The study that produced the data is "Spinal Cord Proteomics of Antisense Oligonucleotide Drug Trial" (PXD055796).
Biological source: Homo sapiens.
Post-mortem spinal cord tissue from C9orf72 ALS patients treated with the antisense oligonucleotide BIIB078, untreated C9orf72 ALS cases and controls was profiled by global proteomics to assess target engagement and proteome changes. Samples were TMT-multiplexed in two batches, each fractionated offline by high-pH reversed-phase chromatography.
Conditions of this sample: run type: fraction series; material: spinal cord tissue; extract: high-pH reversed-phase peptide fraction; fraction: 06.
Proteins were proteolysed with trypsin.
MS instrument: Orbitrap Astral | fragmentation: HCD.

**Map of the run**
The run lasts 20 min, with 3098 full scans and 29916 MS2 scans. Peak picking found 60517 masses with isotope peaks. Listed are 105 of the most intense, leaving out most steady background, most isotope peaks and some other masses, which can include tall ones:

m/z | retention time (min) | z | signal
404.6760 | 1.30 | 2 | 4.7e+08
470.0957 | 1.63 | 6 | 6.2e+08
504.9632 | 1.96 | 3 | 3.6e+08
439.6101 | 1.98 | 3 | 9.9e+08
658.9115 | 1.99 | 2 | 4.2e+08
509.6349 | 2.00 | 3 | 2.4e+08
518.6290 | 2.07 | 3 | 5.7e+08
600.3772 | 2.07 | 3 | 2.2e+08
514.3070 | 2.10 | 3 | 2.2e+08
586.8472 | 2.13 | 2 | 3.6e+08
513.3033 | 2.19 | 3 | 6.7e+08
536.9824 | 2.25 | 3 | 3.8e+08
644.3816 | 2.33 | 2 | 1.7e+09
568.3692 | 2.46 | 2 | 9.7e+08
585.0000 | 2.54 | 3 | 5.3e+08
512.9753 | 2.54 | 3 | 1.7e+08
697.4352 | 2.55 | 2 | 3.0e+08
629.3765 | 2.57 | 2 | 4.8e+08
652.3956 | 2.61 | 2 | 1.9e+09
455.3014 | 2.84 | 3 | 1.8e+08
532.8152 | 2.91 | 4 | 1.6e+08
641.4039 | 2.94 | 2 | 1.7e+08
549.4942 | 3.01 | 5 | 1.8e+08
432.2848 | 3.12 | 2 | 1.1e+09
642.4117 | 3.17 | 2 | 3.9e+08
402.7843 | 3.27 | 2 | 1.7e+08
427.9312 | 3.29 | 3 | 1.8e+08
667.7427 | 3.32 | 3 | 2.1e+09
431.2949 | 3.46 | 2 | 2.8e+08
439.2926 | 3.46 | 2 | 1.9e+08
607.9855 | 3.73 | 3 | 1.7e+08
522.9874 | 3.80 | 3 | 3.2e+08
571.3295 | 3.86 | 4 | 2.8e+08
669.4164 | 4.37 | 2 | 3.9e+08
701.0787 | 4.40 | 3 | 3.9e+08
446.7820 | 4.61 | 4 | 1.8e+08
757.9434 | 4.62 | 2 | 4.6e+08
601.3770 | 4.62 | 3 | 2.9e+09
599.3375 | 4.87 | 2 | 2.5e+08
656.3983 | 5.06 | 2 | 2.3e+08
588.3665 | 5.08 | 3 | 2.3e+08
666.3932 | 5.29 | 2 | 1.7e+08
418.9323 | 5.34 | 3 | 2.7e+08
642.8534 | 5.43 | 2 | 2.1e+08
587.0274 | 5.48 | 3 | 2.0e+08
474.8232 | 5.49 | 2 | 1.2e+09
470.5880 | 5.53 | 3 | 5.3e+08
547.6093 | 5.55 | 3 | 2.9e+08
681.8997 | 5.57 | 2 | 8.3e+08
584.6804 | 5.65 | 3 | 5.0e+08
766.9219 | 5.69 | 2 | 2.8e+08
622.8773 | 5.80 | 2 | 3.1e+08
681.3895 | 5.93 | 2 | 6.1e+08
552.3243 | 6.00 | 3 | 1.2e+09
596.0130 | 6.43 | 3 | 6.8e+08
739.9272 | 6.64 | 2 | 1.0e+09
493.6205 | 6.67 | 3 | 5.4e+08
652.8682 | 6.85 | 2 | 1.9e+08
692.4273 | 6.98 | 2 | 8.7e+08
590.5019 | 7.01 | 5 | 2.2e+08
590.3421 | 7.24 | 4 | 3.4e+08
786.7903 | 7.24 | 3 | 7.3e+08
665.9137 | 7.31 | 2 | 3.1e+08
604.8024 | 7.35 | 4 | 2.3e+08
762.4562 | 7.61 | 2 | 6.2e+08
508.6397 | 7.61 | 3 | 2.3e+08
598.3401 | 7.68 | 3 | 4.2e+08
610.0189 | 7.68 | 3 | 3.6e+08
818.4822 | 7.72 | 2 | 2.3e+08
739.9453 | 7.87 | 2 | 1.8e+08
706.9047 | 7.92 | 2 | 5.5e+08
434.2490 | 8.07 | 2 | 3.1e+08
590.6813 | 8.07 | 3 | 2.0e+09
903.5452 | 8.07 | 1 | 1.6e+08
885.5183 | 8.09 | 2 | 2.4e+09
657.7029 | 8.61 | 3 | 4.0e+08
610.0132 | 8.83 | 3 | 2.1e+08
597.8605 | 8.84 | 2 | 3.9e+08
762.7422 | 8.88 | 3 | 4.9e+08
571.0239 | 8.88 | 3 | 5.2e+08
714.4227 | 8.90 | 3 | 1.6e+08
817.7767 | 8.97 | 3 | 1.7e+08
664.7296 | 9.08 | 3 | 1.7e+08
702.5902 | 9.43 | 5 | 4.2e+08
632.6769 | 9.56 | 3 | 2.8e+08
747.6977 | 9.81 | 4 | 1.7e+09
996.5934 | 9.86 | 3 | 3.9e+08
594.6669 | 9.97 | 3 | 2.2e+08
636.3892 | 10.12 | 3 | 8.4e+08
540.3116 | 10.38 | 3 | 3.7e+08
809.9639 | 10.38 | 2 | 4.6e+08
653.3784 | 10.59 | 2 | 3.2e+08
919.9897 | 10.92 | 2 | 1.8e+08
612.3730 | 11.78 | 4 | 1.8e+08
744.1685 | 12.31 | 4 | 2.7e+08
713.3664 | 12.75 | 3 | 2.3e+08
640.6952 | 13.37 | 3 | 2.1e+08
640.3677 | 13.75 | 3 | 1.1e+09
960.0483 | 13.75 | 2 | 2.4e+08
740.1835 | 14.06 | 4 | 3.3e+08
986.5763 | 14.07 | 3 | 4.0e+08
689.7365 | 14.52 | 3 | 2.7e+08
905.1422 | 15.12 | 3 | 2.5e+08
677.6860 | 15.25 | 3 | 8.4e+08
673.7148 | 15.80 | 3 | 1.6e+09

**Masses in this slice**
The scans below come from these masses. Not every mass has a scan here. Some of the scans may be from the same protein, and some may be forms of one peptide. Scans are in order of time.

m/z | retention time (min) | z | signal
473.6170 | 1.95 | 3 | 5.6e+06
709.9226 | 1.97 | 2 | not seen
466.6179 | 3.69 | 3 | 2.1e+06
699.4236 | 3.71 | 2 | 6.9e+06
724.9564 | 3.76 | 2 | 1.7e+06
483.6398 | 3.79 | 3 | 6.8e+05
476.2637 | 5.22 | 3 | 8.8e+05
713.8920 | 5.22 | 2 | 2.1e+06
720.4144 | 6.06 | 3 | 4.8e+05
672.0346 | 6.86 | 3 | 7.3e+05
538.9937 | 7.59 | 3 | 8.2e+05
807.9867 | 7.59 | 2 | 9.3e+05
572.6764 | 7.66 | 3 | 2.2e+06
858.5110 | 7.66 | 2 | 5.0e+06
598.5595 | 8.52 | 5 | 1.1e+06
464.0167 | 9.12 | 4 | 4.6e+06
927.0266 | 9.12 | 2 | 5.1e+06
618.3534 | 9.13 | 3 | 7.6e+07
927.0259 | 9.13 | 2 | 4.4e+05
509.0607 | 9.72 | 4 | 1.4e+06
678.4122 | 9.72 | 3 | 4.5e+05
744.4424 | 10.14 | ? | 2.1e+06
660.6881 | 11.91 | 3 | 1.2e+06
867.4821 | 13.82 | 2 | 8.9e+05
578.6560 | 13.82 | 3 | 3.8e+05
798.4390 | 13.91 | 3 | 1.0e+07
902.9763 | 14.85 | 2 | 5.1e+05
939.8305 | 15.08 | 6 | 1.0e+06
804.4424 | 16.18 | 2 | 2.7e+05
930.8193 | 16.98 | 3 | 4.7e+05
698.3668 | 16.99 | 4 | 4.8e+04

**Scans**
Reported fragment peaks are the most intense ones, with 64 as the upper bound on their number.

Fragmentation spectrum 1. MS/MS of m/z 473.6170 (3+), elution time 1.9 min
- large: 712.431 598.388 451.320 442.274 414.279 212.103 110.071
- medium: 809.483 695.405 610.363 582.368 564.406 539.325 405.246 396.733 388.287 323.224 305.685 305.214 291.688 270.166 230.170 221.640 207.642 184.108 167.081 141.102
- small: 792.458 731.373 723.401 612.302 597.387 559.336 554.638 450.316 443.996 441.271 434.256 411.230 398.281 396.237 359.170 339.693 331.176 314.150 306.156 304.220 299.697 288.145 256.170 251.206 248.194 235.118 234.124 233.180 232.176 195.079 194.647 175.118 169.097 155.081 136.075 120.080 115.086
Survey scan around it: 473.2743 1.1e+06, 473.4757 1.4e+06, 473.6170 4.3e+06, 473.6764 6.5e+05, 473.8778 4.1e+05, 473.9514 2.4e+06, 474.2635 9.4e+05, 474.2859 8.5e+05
Top hit: [TMTpro]-HPAPNFK[TMTpro] (prob. 0.98)
Source protein: Peroxiredoxin-1 (PRDX1, Q06830)
What each peak is: 451.320 = y1; 598.388 = y2; 299.697 = y2++; 712.431 = y3; 809.483 = y4; 405.246 = y4++; 442.274 = b1; 221.640 = b1++; 539.325 = b2; 270.166 = b2++; 610.363 = b3; 305.685 = b3++; 411.230 = b5++; 695.405 = y3-NH3; 792.458 = y4-NH3; 396.733 = y4-NH3++; 414.279 = a1; 582.368 = a3; 141.102 = int. PA-CO; 169.097 = int. PA; 184.108 = int. PN-CO; 212.103 = int. PN; 359.170 = int. PNF; 110.071 = imm. H; 120.080 = imm. F; 305.214 = intact tag

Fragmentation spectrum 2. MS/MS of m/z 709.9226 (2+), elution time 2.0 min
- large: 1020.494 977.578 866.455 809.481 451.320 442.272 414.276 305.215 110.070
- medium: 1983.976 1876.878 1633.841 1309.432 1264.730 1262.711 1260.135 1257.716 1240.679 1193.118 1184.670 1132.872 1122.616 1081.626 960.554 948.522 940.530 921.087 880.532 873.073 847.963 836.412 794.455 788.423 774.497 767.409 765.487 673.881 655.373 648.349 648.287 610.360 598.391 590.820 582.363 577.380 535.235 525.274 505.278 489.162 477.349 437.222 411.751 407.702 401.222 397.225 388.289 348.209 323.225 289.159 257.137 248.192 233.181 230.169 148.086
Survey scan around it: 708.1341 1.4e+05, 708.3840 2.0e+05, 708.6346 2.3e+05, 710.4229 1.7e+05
Same neutral mass as scan 1, at another charge and at about the same time. The peaks in common include scan 1's b1, b3, y1, y2 and y4.
Top hit: [TMTpro]-HPAPNFK[TMTpro] (prob. 0.95)
Source protein: Peroxiredoxin-1 (PRDX1, Q06830)
What each peak is: 451.320 = y1; 598.391 = y2; 809.481 = y4; 880.532 = y5; 977.578 = y6; 442.272 = b1; 610.360 = b3; 960.554 = y6-NH3; 414.276 = a1; 582.363 = a3; 110.070 = imm. H; 305.215 = intact tag

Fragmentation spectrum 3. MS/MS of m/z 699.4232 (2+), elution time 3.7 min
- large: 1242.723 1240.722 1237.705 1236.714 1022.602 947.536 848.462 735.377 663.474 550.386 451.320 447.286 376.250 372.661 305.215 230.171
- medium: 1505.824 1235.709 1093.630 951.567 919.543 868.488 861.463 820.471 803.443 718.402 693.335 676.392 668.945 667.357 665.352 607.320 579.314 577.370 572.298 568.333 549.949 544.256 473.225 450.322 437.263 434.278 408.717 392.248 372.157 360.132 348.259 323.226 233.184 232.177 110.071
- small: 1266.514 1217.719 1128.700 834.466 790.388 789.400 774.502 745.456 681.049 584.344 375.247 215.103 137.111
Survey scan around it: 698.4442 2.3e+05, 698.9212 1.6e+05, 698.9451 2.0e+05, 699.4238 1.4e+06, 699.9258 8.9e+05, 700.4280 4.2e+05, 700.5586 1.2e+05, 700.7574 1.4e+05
Top hit: [TMTpro]-AAC[Carbamidomethyl]QLVK[TMTpro] (prob. 0.99)
Source protein: WD repeat-containing protein 37 (WDR37, Q9Y2I8)
What each peak is: 451.320 = y1; 550.386 = y2; 663.474 = y3; 951.567 = y5; 1022.602 = y6; 376.250 = b1; 447.286 = b2; 607.320 = b3; 735.377 = b4; 848.462 = b5; 947.536 = b6; 774.502 = y4-NH3; 348.259 = a1; 579.314 = a3; 820.471 = a5; 360.132 = int. AC[Carbamidomethyl]Q; 305.215 = intact tag

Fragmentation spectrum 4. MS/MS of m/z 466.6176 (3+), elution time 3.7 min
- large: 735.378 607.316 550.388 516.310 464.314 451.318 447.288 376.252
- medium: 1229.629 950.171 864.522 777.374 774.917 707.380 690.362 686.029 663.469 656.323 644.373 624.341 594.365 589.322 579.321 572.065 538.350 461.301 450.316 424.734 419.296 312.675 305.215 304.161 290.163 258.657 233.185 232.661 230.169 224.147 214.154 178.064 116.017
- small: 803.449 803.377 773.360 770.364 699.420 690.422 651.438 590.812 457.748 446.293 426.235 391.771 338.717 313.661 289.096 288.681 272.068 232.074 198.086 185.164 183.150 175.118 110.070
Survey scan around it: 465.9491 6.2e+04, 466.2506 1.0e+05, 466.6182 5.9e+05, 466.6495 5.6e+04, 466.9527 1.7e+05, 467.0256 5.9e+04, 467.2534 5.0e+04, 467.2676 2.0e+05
The same neutral mass as scan 3, at another charge and at about the same time. The peaks in common include that scan's b1, b2, b3, b4, y1, y2 and y3.
Top hit: [TMTpro]-AAC[Carbamidomethyl]QLVK[TMTpro] (prob. 0.99)
Source protein: WD repeat-containing protein 37 (WDR37, Q9Y2I8)
What each peak is: 451.318 = y1; 550.388 = y2; 663.469 = y3; 376.252 = b1; 447.288 = b2; 607.316 = b3; 735.378 = b4; 419.296 = a2; 579.321 = a3; 707.380 = a4; 699.420 = prec++; 232.074 = int. AC[Carbamidomethyl]; 289.096 = int. C[Carbamidomethyl]Q; 305.215 = intact tag

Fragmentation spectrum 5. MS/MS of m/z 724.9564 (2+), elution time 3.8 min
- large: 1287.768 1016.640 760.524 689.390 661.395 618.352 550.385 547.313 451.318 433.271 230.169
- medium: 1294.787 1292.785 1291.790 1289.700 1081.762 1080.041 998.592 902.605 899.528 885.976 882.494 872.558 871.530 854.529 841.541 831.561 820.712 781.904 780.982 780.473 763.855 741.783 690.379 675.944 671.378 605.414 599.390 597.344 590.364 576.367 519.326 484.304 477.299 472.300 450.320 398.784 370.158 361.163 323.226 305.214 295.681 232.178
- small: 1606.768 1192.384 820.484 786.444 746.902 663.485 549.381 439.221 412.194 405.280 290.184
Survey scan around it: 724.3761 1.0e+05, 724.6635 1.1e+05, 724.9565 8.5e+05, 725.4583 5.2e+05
Top hit: [TMTpro]-QNAAPLVK[TMTpro] (prob. 0.99)
Source protein: Adenylate kinase isoenzyme 5 (AK5, Q9Y6K8)
What each peak is: 451.318 = y1; 550.385 = y2; 760.524 = y4; 831.561 = y5; 902.605 = y6; 1016.640 = y7; 433.271 = b1; 547.313 = b2; 618.352 = b3; 689.390 = b4; 786.444 = b5; 899.528 = b6; 998.592 = b7; 671.378 = b4-H2O; 882.494 = b6-NH3; 405.280 = a1; 519.326 = a2; 590.364 = a3; 661.395 = a4; 871.530 = a6; 305.214 = intact tag

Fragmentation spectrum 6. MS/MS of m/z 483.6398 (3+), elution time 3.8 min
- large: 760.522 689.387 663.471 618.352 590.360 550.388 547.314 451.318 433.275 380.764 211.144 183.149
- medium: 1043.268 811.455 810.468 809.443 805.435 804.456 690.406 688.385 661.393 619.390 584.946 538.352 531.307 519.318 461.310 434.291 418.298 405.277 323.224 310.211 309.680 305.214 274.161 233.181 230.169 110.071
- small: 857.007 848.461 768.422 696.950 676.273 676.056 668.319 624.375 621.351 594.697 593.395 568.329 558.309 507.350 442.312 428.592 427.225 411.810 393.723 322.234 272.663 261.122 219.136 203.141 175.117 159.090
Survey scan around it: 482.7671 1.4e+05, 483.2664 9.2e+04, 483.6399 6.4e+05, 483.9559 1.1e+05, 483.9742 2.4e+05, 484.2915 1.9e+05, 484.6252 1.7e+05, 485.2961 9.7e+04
The same neutral mass as scan 5, in a different charge state and at about the same time. Recurring here: that scan's b1, b2, b3, b4, y1, y2 and y4.
Top hit: [TMTpro]-QNAAPLVK[TMTpro] (prob. 0.99)
Source protein: Adenylate kinase isoenzyme 5 (AK5, Q9Y6K8)
What each peak is: 451.318 = y1; 550.388 = y2; 663.471 = y3; 760.522 = y4; 380.764 = y4++; 433.275 = b1; 547.314 = b2; 618.352 = b3; 689.387 = b4; 434.291 = y1-NH3; 405.277 = a1; 519.318 = a2; 590.360 = a3; 661.393 = a4; 183.149 = int. PL-CO; 211.144 = int. PL; 310.211 = int. PLV; 305.214 = intact tag

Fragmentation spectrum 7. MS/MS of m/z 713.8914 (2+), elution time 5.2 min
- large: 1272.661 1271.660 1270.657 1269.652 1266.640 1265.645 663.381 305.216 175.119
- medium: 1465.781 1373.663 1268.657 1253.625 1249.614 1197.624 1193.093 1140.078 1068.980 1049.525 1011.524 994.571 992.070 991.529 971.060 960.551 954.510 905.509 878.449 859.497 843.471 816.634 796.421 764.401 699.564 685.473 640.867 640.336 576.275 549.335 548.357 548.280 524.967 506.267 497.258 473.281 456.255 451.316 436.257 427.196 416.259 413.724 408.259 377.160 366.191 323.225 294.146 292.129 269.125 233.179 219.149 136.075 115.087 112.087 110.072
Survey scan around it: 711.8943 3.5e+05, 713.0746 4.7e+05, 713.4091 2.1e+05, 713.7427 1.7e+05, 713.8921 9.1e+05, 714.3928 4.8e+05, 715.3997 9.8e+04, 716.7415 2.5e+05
Top hit: [TMTpro]-MLNYQGLQR (prob. 0.99)
Source protein: Galactocerebrosidase (GALC, P54803)
What each peak is: 175.119 = y1; 416.259 = y3; 473.281 = y4; 764.401 = y6; 878.449 = y7; 991.529 = y8; 436.257 = b1; 549.335 = b2; 663.381 = b3; 954.510 = b5; 1011.524 = b6; 456.255 = y4-NH3; 408.259 = a1; 112.087 = imm. R-NH3; 136.075 = imm. Y; 305.216 = intact tag

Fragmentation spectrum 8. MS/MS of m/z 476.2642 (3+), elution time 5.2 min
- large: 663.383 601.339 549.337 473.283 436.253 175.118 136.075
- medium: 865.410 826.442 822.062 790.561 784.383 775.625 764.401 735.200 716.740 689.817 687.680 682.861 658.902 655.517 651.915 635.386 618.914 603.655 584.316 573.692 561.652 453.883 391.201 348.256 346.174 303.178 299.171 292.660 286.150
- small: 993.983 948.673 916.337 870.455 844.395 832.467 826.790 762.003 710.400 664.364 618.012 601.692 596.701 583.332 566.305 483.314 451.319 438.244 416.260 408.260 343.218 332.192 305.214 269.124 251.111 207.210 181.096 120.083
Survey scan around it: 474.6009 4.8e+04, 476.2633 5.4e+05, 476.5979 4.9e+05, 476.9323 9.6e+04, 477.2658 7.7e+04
The same neutral mass as scan 7, at another charge and at about the same time. The peaks in common include scan 7's b1, b2, b3, y1, y3, y4 and y6.
Top hit: [TMTpro]-MLNYQGLQR (prob. 0.99)
Source protein: Galactocerebrosidase (GALC, P54803)
What each peak is: 175.118 = y1; 303.178 = y2; 416.260 = y3; 473.283 = y4; 601.339 = y5; 764.401 = y6; 436.253 = b1; 549.337 = b2; 663.383 = b3; 826.442 = b4; 286.150 = y2-NH3; 584.316 = y5-NH3; 292.660 = y5-NH3++; 408.260 = a1; 635.386 = a3; 299.171 = int. QGL; 136.075 = imm. Y; 305.214 = intact tag

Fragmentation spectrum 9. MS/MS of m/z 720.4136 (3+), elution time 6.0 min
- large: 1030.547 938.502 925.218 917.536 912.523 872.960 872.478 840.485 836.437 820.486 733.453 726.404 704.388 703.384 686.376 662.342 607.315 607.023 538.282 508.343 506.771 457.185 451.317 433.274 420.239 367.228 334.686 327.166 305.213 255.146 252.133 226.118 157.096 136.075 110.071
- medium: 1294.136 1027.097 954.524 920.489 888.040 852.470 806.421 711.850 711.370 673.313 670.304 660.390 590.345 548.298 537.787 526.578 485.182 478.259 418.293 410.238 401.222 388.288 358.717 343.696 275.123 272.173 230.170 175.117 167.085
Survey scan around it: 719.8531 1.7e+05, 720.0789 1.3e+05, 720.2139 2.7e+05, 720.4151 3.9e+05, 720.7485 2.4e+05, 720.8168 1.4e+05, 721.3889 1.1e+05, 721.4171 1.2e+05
Top hit: [TMTpro]-GAPSSPATGVLPSPQGK[TMTpro] (prob. 0.99)
Source protein: Nucleoporin NUP188 (NUP188, Q5SRE5)
What each peak is: 451.317 = y1; 508.343 = y2; 733.453 = y4; 367.228 = y4++; 820.486 = y5; 917.536 = y6; 433.274 = b2; 704.388 = b5; 872.478 = b7; 1030.547 = b9; 358.717 = y4-NH3++; 686.376 = b5-H2O; 327.166 = int. PATG; 305.213 = intact tag

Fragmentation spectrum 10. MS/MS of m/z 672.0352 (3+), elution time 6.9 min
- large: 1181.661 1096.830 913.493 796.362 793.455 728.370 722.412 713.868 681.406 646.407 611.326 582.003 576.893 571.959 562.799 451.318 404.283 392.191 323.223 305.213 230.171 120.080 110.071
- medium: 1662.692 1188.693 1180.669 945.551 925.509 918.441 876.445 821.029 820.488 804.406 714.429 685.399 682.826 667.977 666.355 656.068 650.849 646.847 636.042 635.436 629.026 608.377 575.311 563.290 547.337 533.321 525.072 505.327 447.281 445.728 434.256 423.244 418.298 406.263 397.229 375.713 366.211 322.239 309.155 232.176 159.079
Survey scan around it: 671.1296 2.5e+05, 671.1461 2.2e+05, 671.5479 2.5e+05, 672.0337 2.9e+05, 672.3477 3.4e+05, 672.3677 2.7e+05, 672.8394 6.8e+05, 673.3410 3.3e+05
Top hit: [TMTpro]-VFGNAPPNTMTEK[TMTpro] (prob. 0.99)
Source protein: WD repeat and FYVE domain-containing protein 3 (WDFY3, Q8IZQ1)
What each peak is: 451.318 = y1; 681.406 = y3; 913.493 = y5; 562.799 = y7++; 611.326 = y8++; 646.847 = y9++; 404.283 = b1; 608.377 = b3; 722.412 = b4; 793.455 = b5; 666.355 = prec-NH3+++; 309.155 = int. PPN; 120.080 = imm. F; 305.213 = intact tag

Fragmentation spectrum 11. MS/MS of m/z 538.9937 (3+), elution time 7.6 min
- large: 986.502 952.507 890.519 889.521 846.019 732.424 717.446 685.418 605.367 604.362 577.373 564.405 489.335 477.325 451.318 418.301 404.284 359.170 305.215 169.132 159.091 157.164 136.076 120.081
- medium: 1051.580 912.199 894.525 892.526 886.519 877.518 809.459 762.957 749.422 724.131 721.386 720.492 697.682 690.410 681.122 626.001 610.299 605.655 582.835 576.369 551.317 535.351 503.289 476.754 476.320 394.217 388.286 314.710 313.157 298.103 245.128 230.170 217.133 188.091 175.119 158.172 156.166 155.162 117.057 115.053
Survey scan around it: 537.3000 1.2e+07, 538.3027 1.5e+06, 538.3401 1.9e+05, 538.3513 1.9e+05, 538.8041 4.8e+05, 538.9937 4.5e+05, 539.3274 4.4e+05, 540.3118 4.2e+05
Top hit: [TMTpro]-IAQDYGVLK[TMTpro] (prob. 0.99)
Source protein: Peroxiredoxin-1 (PRDX1, Q06830)
What each peak is: 451.318 = y1; 564.405 = y2; 720.492 = y4; 418.301 = b1; 489.335 = b2; 732.424 = b4; 952.507 = b6; 1051.580 = b7; 136.076 = imm. Y; 305.215 = intact tag

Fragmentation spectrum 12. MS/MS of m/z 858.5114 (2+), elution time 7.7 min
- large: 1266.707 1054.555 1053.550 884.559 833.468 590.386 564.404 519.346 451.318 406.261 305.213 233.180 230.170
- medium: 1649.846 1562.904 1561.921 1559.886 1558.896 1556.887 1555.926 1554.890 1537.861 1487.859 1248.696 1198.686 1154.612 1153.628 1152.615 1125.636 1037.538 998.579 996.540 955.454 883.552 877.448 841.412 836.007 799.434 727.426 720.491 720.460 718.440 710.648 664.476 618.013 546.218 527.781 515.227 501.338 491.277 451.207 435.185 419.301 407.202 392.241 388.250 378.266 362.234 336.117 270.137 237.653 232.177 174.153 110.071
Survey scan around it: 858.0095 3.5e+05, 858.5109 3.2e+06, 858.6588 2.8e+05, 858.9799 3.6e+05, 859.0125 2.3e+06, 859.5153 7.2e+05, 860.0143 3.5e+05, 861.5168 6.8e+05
Compared with scan 11, the neutral mass is about 101.05 Da heavier. Shared peaks include scan 11's y1, y2 and y4. Shifted by that mass: scan 11's b1 to 519.346 (b2 here), b2 to 590.386 (b3 here), b4 to 833.468 (b5 here), b6 to 1053.550 (b7 here), b7 to 1152.615 (b8 here).
Top hit: [TMTpro]-TIAQDYGVLK[TMTpro] (prob. 0.99)
Source protein: Peroxiredoxin-1 (PRDX1, Q06830)
What each peak is: 451.318 = y1; 564.404 = y2; 720.491 = y4; 883.552 = y5; 998.579 = y6; 406.261 = b1; 519.346 = b2; 590.386 = b3; 718.440 = b4; 833.468 = b5; 996.540 = b6; 1053.550 = b7; 1152.615 = b8; 491.277 = y6-NH3++; 501.338 = b2-H2O; 378.266 = a1; 336.117 = int. DYG; 435.185 = int. DYGV; 305.213 = intact tag; 1054.555 = b7 13C

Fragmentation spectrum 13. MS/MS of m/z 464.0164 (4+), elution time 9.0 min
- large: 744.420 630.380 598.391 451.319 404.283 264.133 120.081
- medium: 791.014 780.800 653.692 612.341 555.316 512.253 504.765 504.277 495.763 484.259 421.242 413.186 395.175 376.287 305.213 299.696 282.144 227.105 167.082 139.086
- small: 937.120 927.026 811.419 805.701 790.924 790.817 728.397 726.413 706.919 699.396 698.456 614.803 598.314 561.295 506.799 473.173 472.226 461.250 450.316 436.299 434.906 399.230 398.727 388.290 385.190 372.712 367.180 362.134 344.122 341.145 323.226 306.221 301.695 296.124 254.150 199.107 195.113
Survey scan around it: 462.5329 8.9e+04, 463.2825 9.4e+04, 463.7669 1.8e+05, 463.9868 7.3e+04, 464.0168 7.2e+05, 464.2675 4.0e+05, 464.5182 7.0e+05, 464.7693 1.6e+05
Top hit: [TMTpro]-VPENPPSMVFK[TMTpro] (prob. 0.99)
Source protein: Transgelin (TAGLN, Q01995)
What each peak is: 451.319 = y1; 598.391 = y2; 299.696 = y2++; 506.799 = y6++; 555.316 = y7++; 612.341 = y8++; 404.283 = b1; 630.380 = b3; 744.420 = b4; 726.413 = b4-H2O; 376.287 = a1; 927.026 = prec++; 195.113 = int. PP; 199.107 = int. PE-CO; 227.105 = int. PE; 264.133 = int. PPS-H2O; 282.144 = int. PPS; 341.145 = int. PEN; 413.186 = int. PPSM; 512.253 = int. PPSMV; 120.081 = imm. F; 305.213 = intact tag

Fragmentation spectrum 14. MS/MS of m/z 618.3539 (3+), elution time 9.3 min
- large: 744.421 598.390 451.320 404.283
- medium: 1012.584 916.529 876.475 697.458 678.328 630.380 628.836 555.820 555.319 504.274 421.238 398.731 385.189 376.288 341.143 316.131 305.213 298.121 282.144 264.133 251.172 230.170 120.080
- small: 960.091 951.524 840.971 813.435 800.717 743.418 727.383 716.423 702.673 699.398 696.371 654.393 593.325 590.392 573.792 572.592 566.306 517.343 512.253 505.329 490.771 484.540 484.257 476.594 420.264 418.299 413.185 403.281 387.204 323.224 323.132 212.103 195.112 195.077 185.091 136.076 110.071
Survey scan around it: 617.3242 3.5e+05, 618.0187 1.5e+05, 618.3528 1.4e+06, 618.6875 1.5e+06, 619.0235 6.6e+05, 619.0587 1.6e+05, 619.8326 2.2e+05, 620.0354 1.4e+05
The same neutral mass as scan 13, at another charge and at about the same time. The peaks in common include that scan's b1, b3, b4, y1, y2 and y7++.
Top hit: [TMTpro]-VPENPPSMVFK[TMTpro] (prob. 0.99)
Source protein: Transgelin (TAGLN, Q01995)
What each peak is: 451.320 = y1; 598.390 = y2; 697.458 = y3; 1012.584 = y6; 555.319 = y7++; 404.283 = b1; 630.380 = b3; 744.421 = b4; 376.288 = a1; 716.423 = a4; 185.091 = int. PS; 195.112 = int. PP; 212.103 = int. NP; 264.133 = int. PPS-H2O; 282.144 = int. PPS; 298.121 = int. PSM-H2O; 316.131 = int. PSM; 341.143 = int. PEN; 413.185 = int. PPSM; 512.253 = int. PPSMV; 120.080 = imm. F; 305.213 = intact tag; 555.820 = y7++ 13C

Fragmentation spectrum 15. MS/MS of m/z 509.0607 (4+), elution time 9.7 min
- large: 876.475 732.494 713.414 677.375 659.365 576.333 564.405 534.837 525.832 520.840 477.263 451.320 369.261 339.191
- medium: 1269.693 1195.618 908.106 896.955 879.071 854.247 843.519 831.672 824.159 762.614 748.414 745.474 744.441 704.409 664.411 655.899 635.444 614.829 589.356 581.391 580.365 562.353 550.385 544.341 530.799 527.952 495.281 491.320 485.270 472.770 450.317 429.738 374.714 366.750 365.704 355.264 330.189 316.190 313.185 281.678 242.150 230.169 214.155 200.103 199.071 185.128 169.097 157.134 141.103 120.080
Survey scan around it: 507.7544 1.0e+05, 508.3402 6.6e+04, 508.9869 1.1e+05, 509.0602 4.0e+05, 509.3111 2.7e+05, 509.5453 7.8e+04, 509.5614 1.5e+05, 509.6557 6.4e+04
Top hit: [TMTpro]-GDVTAQIALQPALK[TMTpro] (prob. 0.99)
Source protein: Superoxide dismutase [Mn], mitochondrial (SOD2, P04179)
What each peak is: 451.320 = y1; 564.405 = y2; 635.444 = y3; 732.494 = y4; 366.750 = y4++; 477.263 = b2; 576.333 = b3; 677.375 = b4; 748.414 = b5; 876.475 = b6; 843.519 = y5-NH3; 659.365 = b4-H2O; 313.185 = int. AQI

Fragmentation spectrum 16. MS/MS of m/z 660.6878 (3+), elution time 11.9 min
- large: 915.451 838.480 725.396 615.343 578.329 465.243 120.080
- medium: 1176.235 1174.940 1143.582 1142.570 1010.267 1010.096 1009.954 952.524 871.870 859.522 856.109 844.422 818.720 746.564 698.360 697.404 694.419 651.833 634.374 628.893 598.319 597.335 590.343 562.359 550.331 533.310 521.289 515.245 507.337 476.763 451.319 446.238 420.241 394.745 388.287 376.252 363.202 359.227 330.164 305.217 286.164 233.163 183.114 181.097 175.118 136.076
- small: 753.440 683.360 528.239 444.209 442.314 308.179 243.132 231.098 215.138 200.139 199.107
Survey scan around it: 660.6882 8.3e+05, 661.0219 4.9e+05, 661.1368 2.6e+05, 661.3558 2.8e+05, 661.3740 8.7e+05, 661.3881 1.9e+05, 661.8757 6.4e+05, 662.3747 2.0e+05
Top hit: [TMTpro]-C[Carbamidomethyl]LFLNLANDPTIER (prob. 0.99)
Source protein: V-type proton ATPase subunit B, brain isoform (ATP6V1B2, P21281) (or a close relative)
What each peak is: 175.118 = y1; 615.343 = y5; 308.179 = y5++; 844.422 = y7; 915.451 = y8; 1142.570 = y10; 465.243 = b1; 578.329 = b2; 725.396 = b3; 838.480 = b4; 952.524 = b5; 597.335 = y5-H2O; 598.319 = y5-NH3; 550.331 = a2; 697.404 = a3; 181.097 = int. PT-H2O; 199.107 = int. PT; 215.138 = int. TI; 243.132 = int. IE; 120.080 = imm. F

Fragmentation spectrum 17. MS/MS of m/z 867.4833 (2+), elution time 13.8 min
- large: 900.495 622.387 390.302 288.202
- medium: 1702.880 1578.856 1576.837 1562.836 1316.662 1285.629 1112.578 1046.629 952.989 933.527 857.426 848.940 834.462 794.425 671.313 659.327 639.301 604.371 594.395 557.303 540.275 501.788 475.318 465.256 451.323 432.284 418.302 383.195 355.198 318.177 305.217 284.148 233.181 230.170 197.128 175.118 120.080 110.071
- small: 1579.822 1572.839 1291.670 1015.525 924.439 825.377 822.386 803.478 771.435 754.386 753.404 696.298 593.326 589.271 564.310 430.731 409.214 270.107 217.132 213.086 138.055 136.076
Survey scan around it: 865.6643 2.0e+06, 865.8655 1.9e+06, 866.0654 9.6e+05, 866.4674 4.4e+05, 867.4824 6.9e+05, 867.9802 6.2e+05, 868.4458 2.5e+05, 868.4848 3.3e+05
Top hit: [TMTpro]-LGFPDVIMPGDIR (prob. 0.99)
Source protein: Dedicator of cytokinesis protein 3 (DOCK3, Q8IZD9)
What each peak is: 175.118 = y1; 288.202 = y2; 557.303 = y5; 900.495 = y8; 1015.525 = y9; 1112.578 = y10; 1316.662 = y12; 418.302 = b1; 475.318 = b2; 622.387 = b3; 834.462 = b5; 933.527 = b6; 1046.629 = b7; 540.275 = y5-NH3; 671.313 = y6-NH3; 604.371 = b3-H2O; 390.302 = a1; 594.395 = a3; 213.086 = int. PD; 270.107 = int. PGD; 120.080 = imm. F

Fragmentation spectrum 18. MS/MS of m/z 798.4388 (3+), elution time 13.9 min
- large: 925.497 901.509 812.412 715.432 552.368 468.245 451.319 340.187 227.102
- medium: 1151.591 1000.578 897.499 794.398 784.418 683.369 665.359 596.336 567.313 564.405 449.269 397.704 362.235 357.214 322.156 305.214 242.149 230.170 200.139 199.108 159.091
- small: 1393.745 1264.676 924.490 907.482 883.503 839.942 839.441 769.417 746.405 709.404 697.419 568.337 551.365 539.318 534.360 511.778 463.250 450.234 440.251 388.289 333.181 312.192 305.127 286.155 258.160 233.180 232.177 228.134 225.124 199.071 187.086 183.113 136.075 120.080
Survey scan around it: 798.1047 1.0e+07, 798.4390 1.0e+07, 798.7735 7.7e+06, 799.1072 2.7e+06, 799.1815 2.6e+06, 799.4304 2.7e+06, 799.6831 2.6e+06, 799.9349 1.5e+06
Top hit: [TMTpro]-GSFSEIPELQVWYTK[TMTpro] as its M+1 isotope (prob. 0.99)
Source protein: Galactocerebrosidase (GALC, P54803)
What each peak is: 451.319 = y1; 552.368 = y2; 715.432 = y3; 901.509 = y4; 1000.578 = y5; 362.235 = b1; 449.269 = b2; 596.336 = b3; 683.369 = b4; 812.412 = b5; 925.497 = b6; 1151.591 = b8; 1264.676 = b9; 534.360 = y2-H2O; 697.419 = y3-H2O; 883.503 = y4-H2O; 665.359 = b4-H2O; 794.398 = b5-H2O; 907.482 = b6-H2O; 568.337 = a3; 784.418 = a5; 897.499 = a6; 199.108 = int. PE-CO; 200.139 = int. QV-CO; 227.102 = int. PE; 228.134 = int. QV; 242.149 = int. LQ; 258.160 = int. VW-CO; 286.155 = int. VW; 340.187 = int. EIP; 468.245 = int. PELQ; 567.313 = int. PELQV; 120.080 = imm. F; 136.075 = imm. Y; 159.091 = imm. W; 305.214 = intact tag

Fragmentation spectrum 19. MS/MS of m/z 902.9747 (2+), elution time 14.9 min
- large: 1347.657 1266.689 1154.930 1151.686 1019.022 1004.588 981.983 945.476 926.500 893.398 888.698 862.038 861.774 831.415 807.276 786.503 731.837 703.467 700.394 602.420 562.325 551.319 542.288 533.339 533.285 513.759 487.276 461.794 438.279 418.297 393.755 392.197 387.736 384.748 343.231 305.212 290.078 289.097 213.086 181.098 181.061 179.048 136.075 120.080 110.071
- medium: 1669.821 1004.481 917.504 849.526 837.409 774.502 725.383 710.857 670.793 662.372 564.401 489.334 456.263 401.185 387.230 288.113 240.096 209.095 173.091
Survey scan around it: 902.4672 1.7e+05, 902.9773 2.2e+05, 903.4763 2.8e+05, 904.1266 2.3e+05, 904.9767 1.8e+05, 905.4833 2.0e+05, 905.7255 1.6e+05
Top hit: [TMTpro]-LALTTAEFLAYQC[Carbamidomethyl] (prob. 0.99)
Source protein: V-type proton ATPase subunit B, brain isoform (ATP6V1B2, P21281) (or a close relative)
What each peak is: 179.048 = y1; 418.297 = b1; 489.334 = b2; 602.420 = b3; 703.467 = b4; 1004.588 = b7; 289.097 = y2-H2O; 290.078 = y2-NH3; 786.503 = b5-H2O; 120.080 = imm. F; 136.075 = imm. Y; 305.212 = intact tag

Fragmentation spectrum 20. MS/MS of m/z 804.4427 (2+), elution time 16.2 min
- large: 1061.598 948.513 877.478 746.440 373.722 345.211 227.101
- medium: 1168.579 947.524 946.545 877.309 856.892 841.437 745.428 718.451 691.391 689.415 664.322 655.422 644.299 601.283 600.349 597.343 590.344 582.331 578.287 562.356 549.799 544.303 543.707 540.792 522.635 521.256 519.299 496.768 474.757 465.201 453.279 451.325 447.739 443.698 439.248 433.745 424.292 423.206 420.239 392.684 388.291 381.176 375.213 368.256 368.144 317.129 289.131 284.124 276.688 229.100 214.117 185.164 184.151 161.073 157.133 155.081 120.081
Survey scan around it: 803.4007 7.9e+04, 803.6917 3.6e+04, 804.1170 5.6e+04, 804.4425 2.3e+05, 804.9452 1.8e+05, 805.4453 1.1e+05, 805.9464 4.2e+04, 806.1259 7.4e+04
Top hit: [TMTpro]-DGLVGMAIVGGMAL (prob. 0.99)
Source protein: Mitochondrial fission 1 protein (FIS1, Q9Y3D6)
What each peak is: 420.239 = b1; 590.344 = b3; 689.415 = b4; 746.440 = b5; 877.478 = b6; 948.513 = b7; 1061.598 = b8; 562.356 = a3; 214.117 = int. VGG; 317.129 = int. GGMA

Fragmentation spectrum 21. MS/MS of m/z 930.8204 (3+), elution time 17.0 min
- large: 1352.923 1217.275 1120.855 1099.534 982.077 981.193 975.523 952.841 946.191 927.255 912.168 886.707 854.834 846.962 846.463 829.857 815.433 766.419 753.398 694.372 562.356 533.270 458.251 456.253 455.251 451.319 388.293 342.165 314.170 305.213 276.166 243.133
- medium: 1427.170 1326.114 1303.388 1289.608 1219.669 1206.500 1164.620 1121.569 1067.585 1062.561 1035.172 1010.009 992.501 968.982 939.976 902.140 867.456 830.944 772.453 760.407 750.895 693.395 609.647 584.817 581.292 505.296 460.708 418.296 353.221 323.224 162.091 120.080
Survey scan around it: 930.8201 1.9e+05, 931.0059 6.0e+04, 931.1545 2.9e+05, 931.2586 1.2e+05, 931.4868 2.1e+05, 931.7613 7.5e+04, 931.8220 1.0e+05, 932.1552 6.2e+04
Top hit: [Acetyl]-ADLLGSILSSMEK[TMTpro]PPSLGDQETR (prob. 0.90)
Source protein: Sperm-associated antigen 7 (SPAG7, O75391)
What each peak is: 276.166 = y2; 533.270 = y4; 1099.534 = y10; 766.419 = y11++; 830.944 = y12++; 939.976 = y14++; 342.165 = b3; 455.251 = b4; 846.463 = b13++; 581.292 = b6-H2O; 694.372 = b7-H2O; 314.170 = a3; 693.395 = int. MEK[TMTpro]; 305.213 = intact tag; 846.962 = b13++ 13C

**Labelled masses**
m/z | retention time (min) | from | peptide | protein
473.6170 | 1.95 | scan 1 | [TMTpro]-HPAPNFK[TMTpro] | PRDX1
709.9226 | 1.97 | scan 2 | [TMTpro]-HPAPNFK[TMTpro] | PRDX1
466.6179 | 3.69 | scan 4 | [TMTpro]-AAC[Carbamidomethyl]QLVK[TMTpro] | WDR37
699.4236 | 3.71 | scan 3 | [TMTpro]-AAC[Carbamidomethyl]QLVK[TMTpro] | WDR37
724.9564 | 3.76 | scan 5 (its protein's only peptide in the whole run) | [TMTpro]-QNAAPLVK[TMTpro] | AK5 (rests on one peptide)
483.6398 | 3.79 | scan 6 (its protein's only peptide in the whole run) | [TMTpro]-QNAAPLVK[TMTpro] | AK5 (rests on one peptide)
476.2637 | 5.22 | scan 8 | [TMTpro]-MLNYQGLQR | GALC
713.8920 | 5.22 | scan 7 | [TMTpro]-MLNYQGLQR | GALC
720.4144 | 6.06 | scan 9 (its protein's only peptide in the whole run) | [TMTpro]-GAPSSPATGVLPSPQGK[TMTpro] | NUP188 (rests on one peptide)
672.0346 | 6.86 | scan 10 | [TMTpro]-VFGNAPPNTMTEK[TMTpro] | WDFY3
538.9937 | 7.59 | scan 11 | [TMTpro]-IAQDYGVLK[TMTpro] | PRDX1
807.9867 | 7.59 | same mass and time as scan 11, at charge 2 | [TMTpro]-IAQDYGVLK[TMTpro] | PRDX1
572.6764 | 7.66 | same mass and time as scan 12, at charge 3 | [TMTpro]-TIAQDYGVLK[TMTpro] | PRDX1
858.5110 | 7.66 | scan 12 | [TMTpro]-TIAQDYGVLK[TMTpro] | PRDX1
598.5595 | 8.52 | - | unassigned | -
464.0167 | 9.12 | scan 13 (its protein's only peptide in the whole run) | [TMTpro]-VPENPPSMVFK[TMTpro] | TAGLN (rests on one peptide)
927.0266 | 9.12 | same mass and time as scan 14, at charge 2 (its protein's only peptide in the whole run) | [TMTpro]-VPENPPSMVFK[TMTpro] | TAGLN (rests on one peptide)
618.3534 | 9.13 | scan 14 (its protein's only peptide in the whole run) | [TMTpro]-VPENPPSMVFK[TMTpro] | TAGLN (rests on one peptide)
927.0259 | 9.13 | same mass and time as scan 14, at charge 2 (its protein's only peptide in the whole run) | [TMTpro]-VPENPPSMVFK[TMTpro] | TAGLN (rests on one peptide)
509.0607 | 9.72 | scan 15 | [TMTpro]-GDVTAQIALQPALK[TMTpro] | SOD2
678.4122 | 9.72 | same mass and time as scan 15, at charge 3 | [TMTpro]-GDVTAQIALQPALK[TMTpro] | SOD2
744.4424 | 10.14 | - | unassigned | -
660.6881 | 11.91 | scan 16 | [TMTpro]-C[Carbamidomethyl]LFLNLANDPTIER | ATP6V1B2 (or a close relative)
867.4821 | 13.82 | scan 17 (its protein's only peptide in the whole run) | [TMTpro]-LGFPDVIMPGDIR | DOCK3 (rests on one peptide)
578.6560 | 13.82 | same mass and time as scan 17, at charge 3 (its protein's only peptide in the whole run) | [TMTpro]-LGFPDVIMPGDIR | DOCK3 (rests on one peptide)
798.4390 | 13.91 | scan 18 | [TMTpro]-GSFSEIPELQVWYTK[TMTpro] as its M+1 isotope | GALC
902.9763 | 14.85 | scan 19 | [TMTpro]-LALTTAEFLAYQC[Carbamidomethyl] | ATP6V1B2 (or a close relative)
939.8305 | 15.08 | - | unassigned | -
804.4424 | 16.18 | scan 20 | [TMTpro]-DGLVGMAIVGGMAL | FIS1
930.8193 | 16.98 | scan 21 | [Acetyl]-ADLLGSILSSMEK[TMTpro]PPSLGDQETR | SPAG7
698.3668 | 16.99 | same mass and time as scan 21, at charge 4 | [Acetyl]-ADLLGSILSSMEK[TMTpro]PPSLGDQETR | SPAG7

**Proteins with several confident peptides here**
- Scans 1, 2, 11 and 12: 3 peptides of Peroxiredoxin-1 (PRDX1, Q06830). These scans cover residues 10-16 and 111-120 of its 199 residues.
- Scans 7, 8 and 18: 2 peptides of Galactocerebrosidase (GALC, P54803). These scans cover residues 212-220 and 415-429 of its 685 residues.
- Scans 16 and 19: 2 peptides of V-type proton ATPase subunit B, brain isoform (ATP6V1B2, P21281). These scans cover residues 258-271 and 277-289 of its 511 residues. Each could also come from a close relative.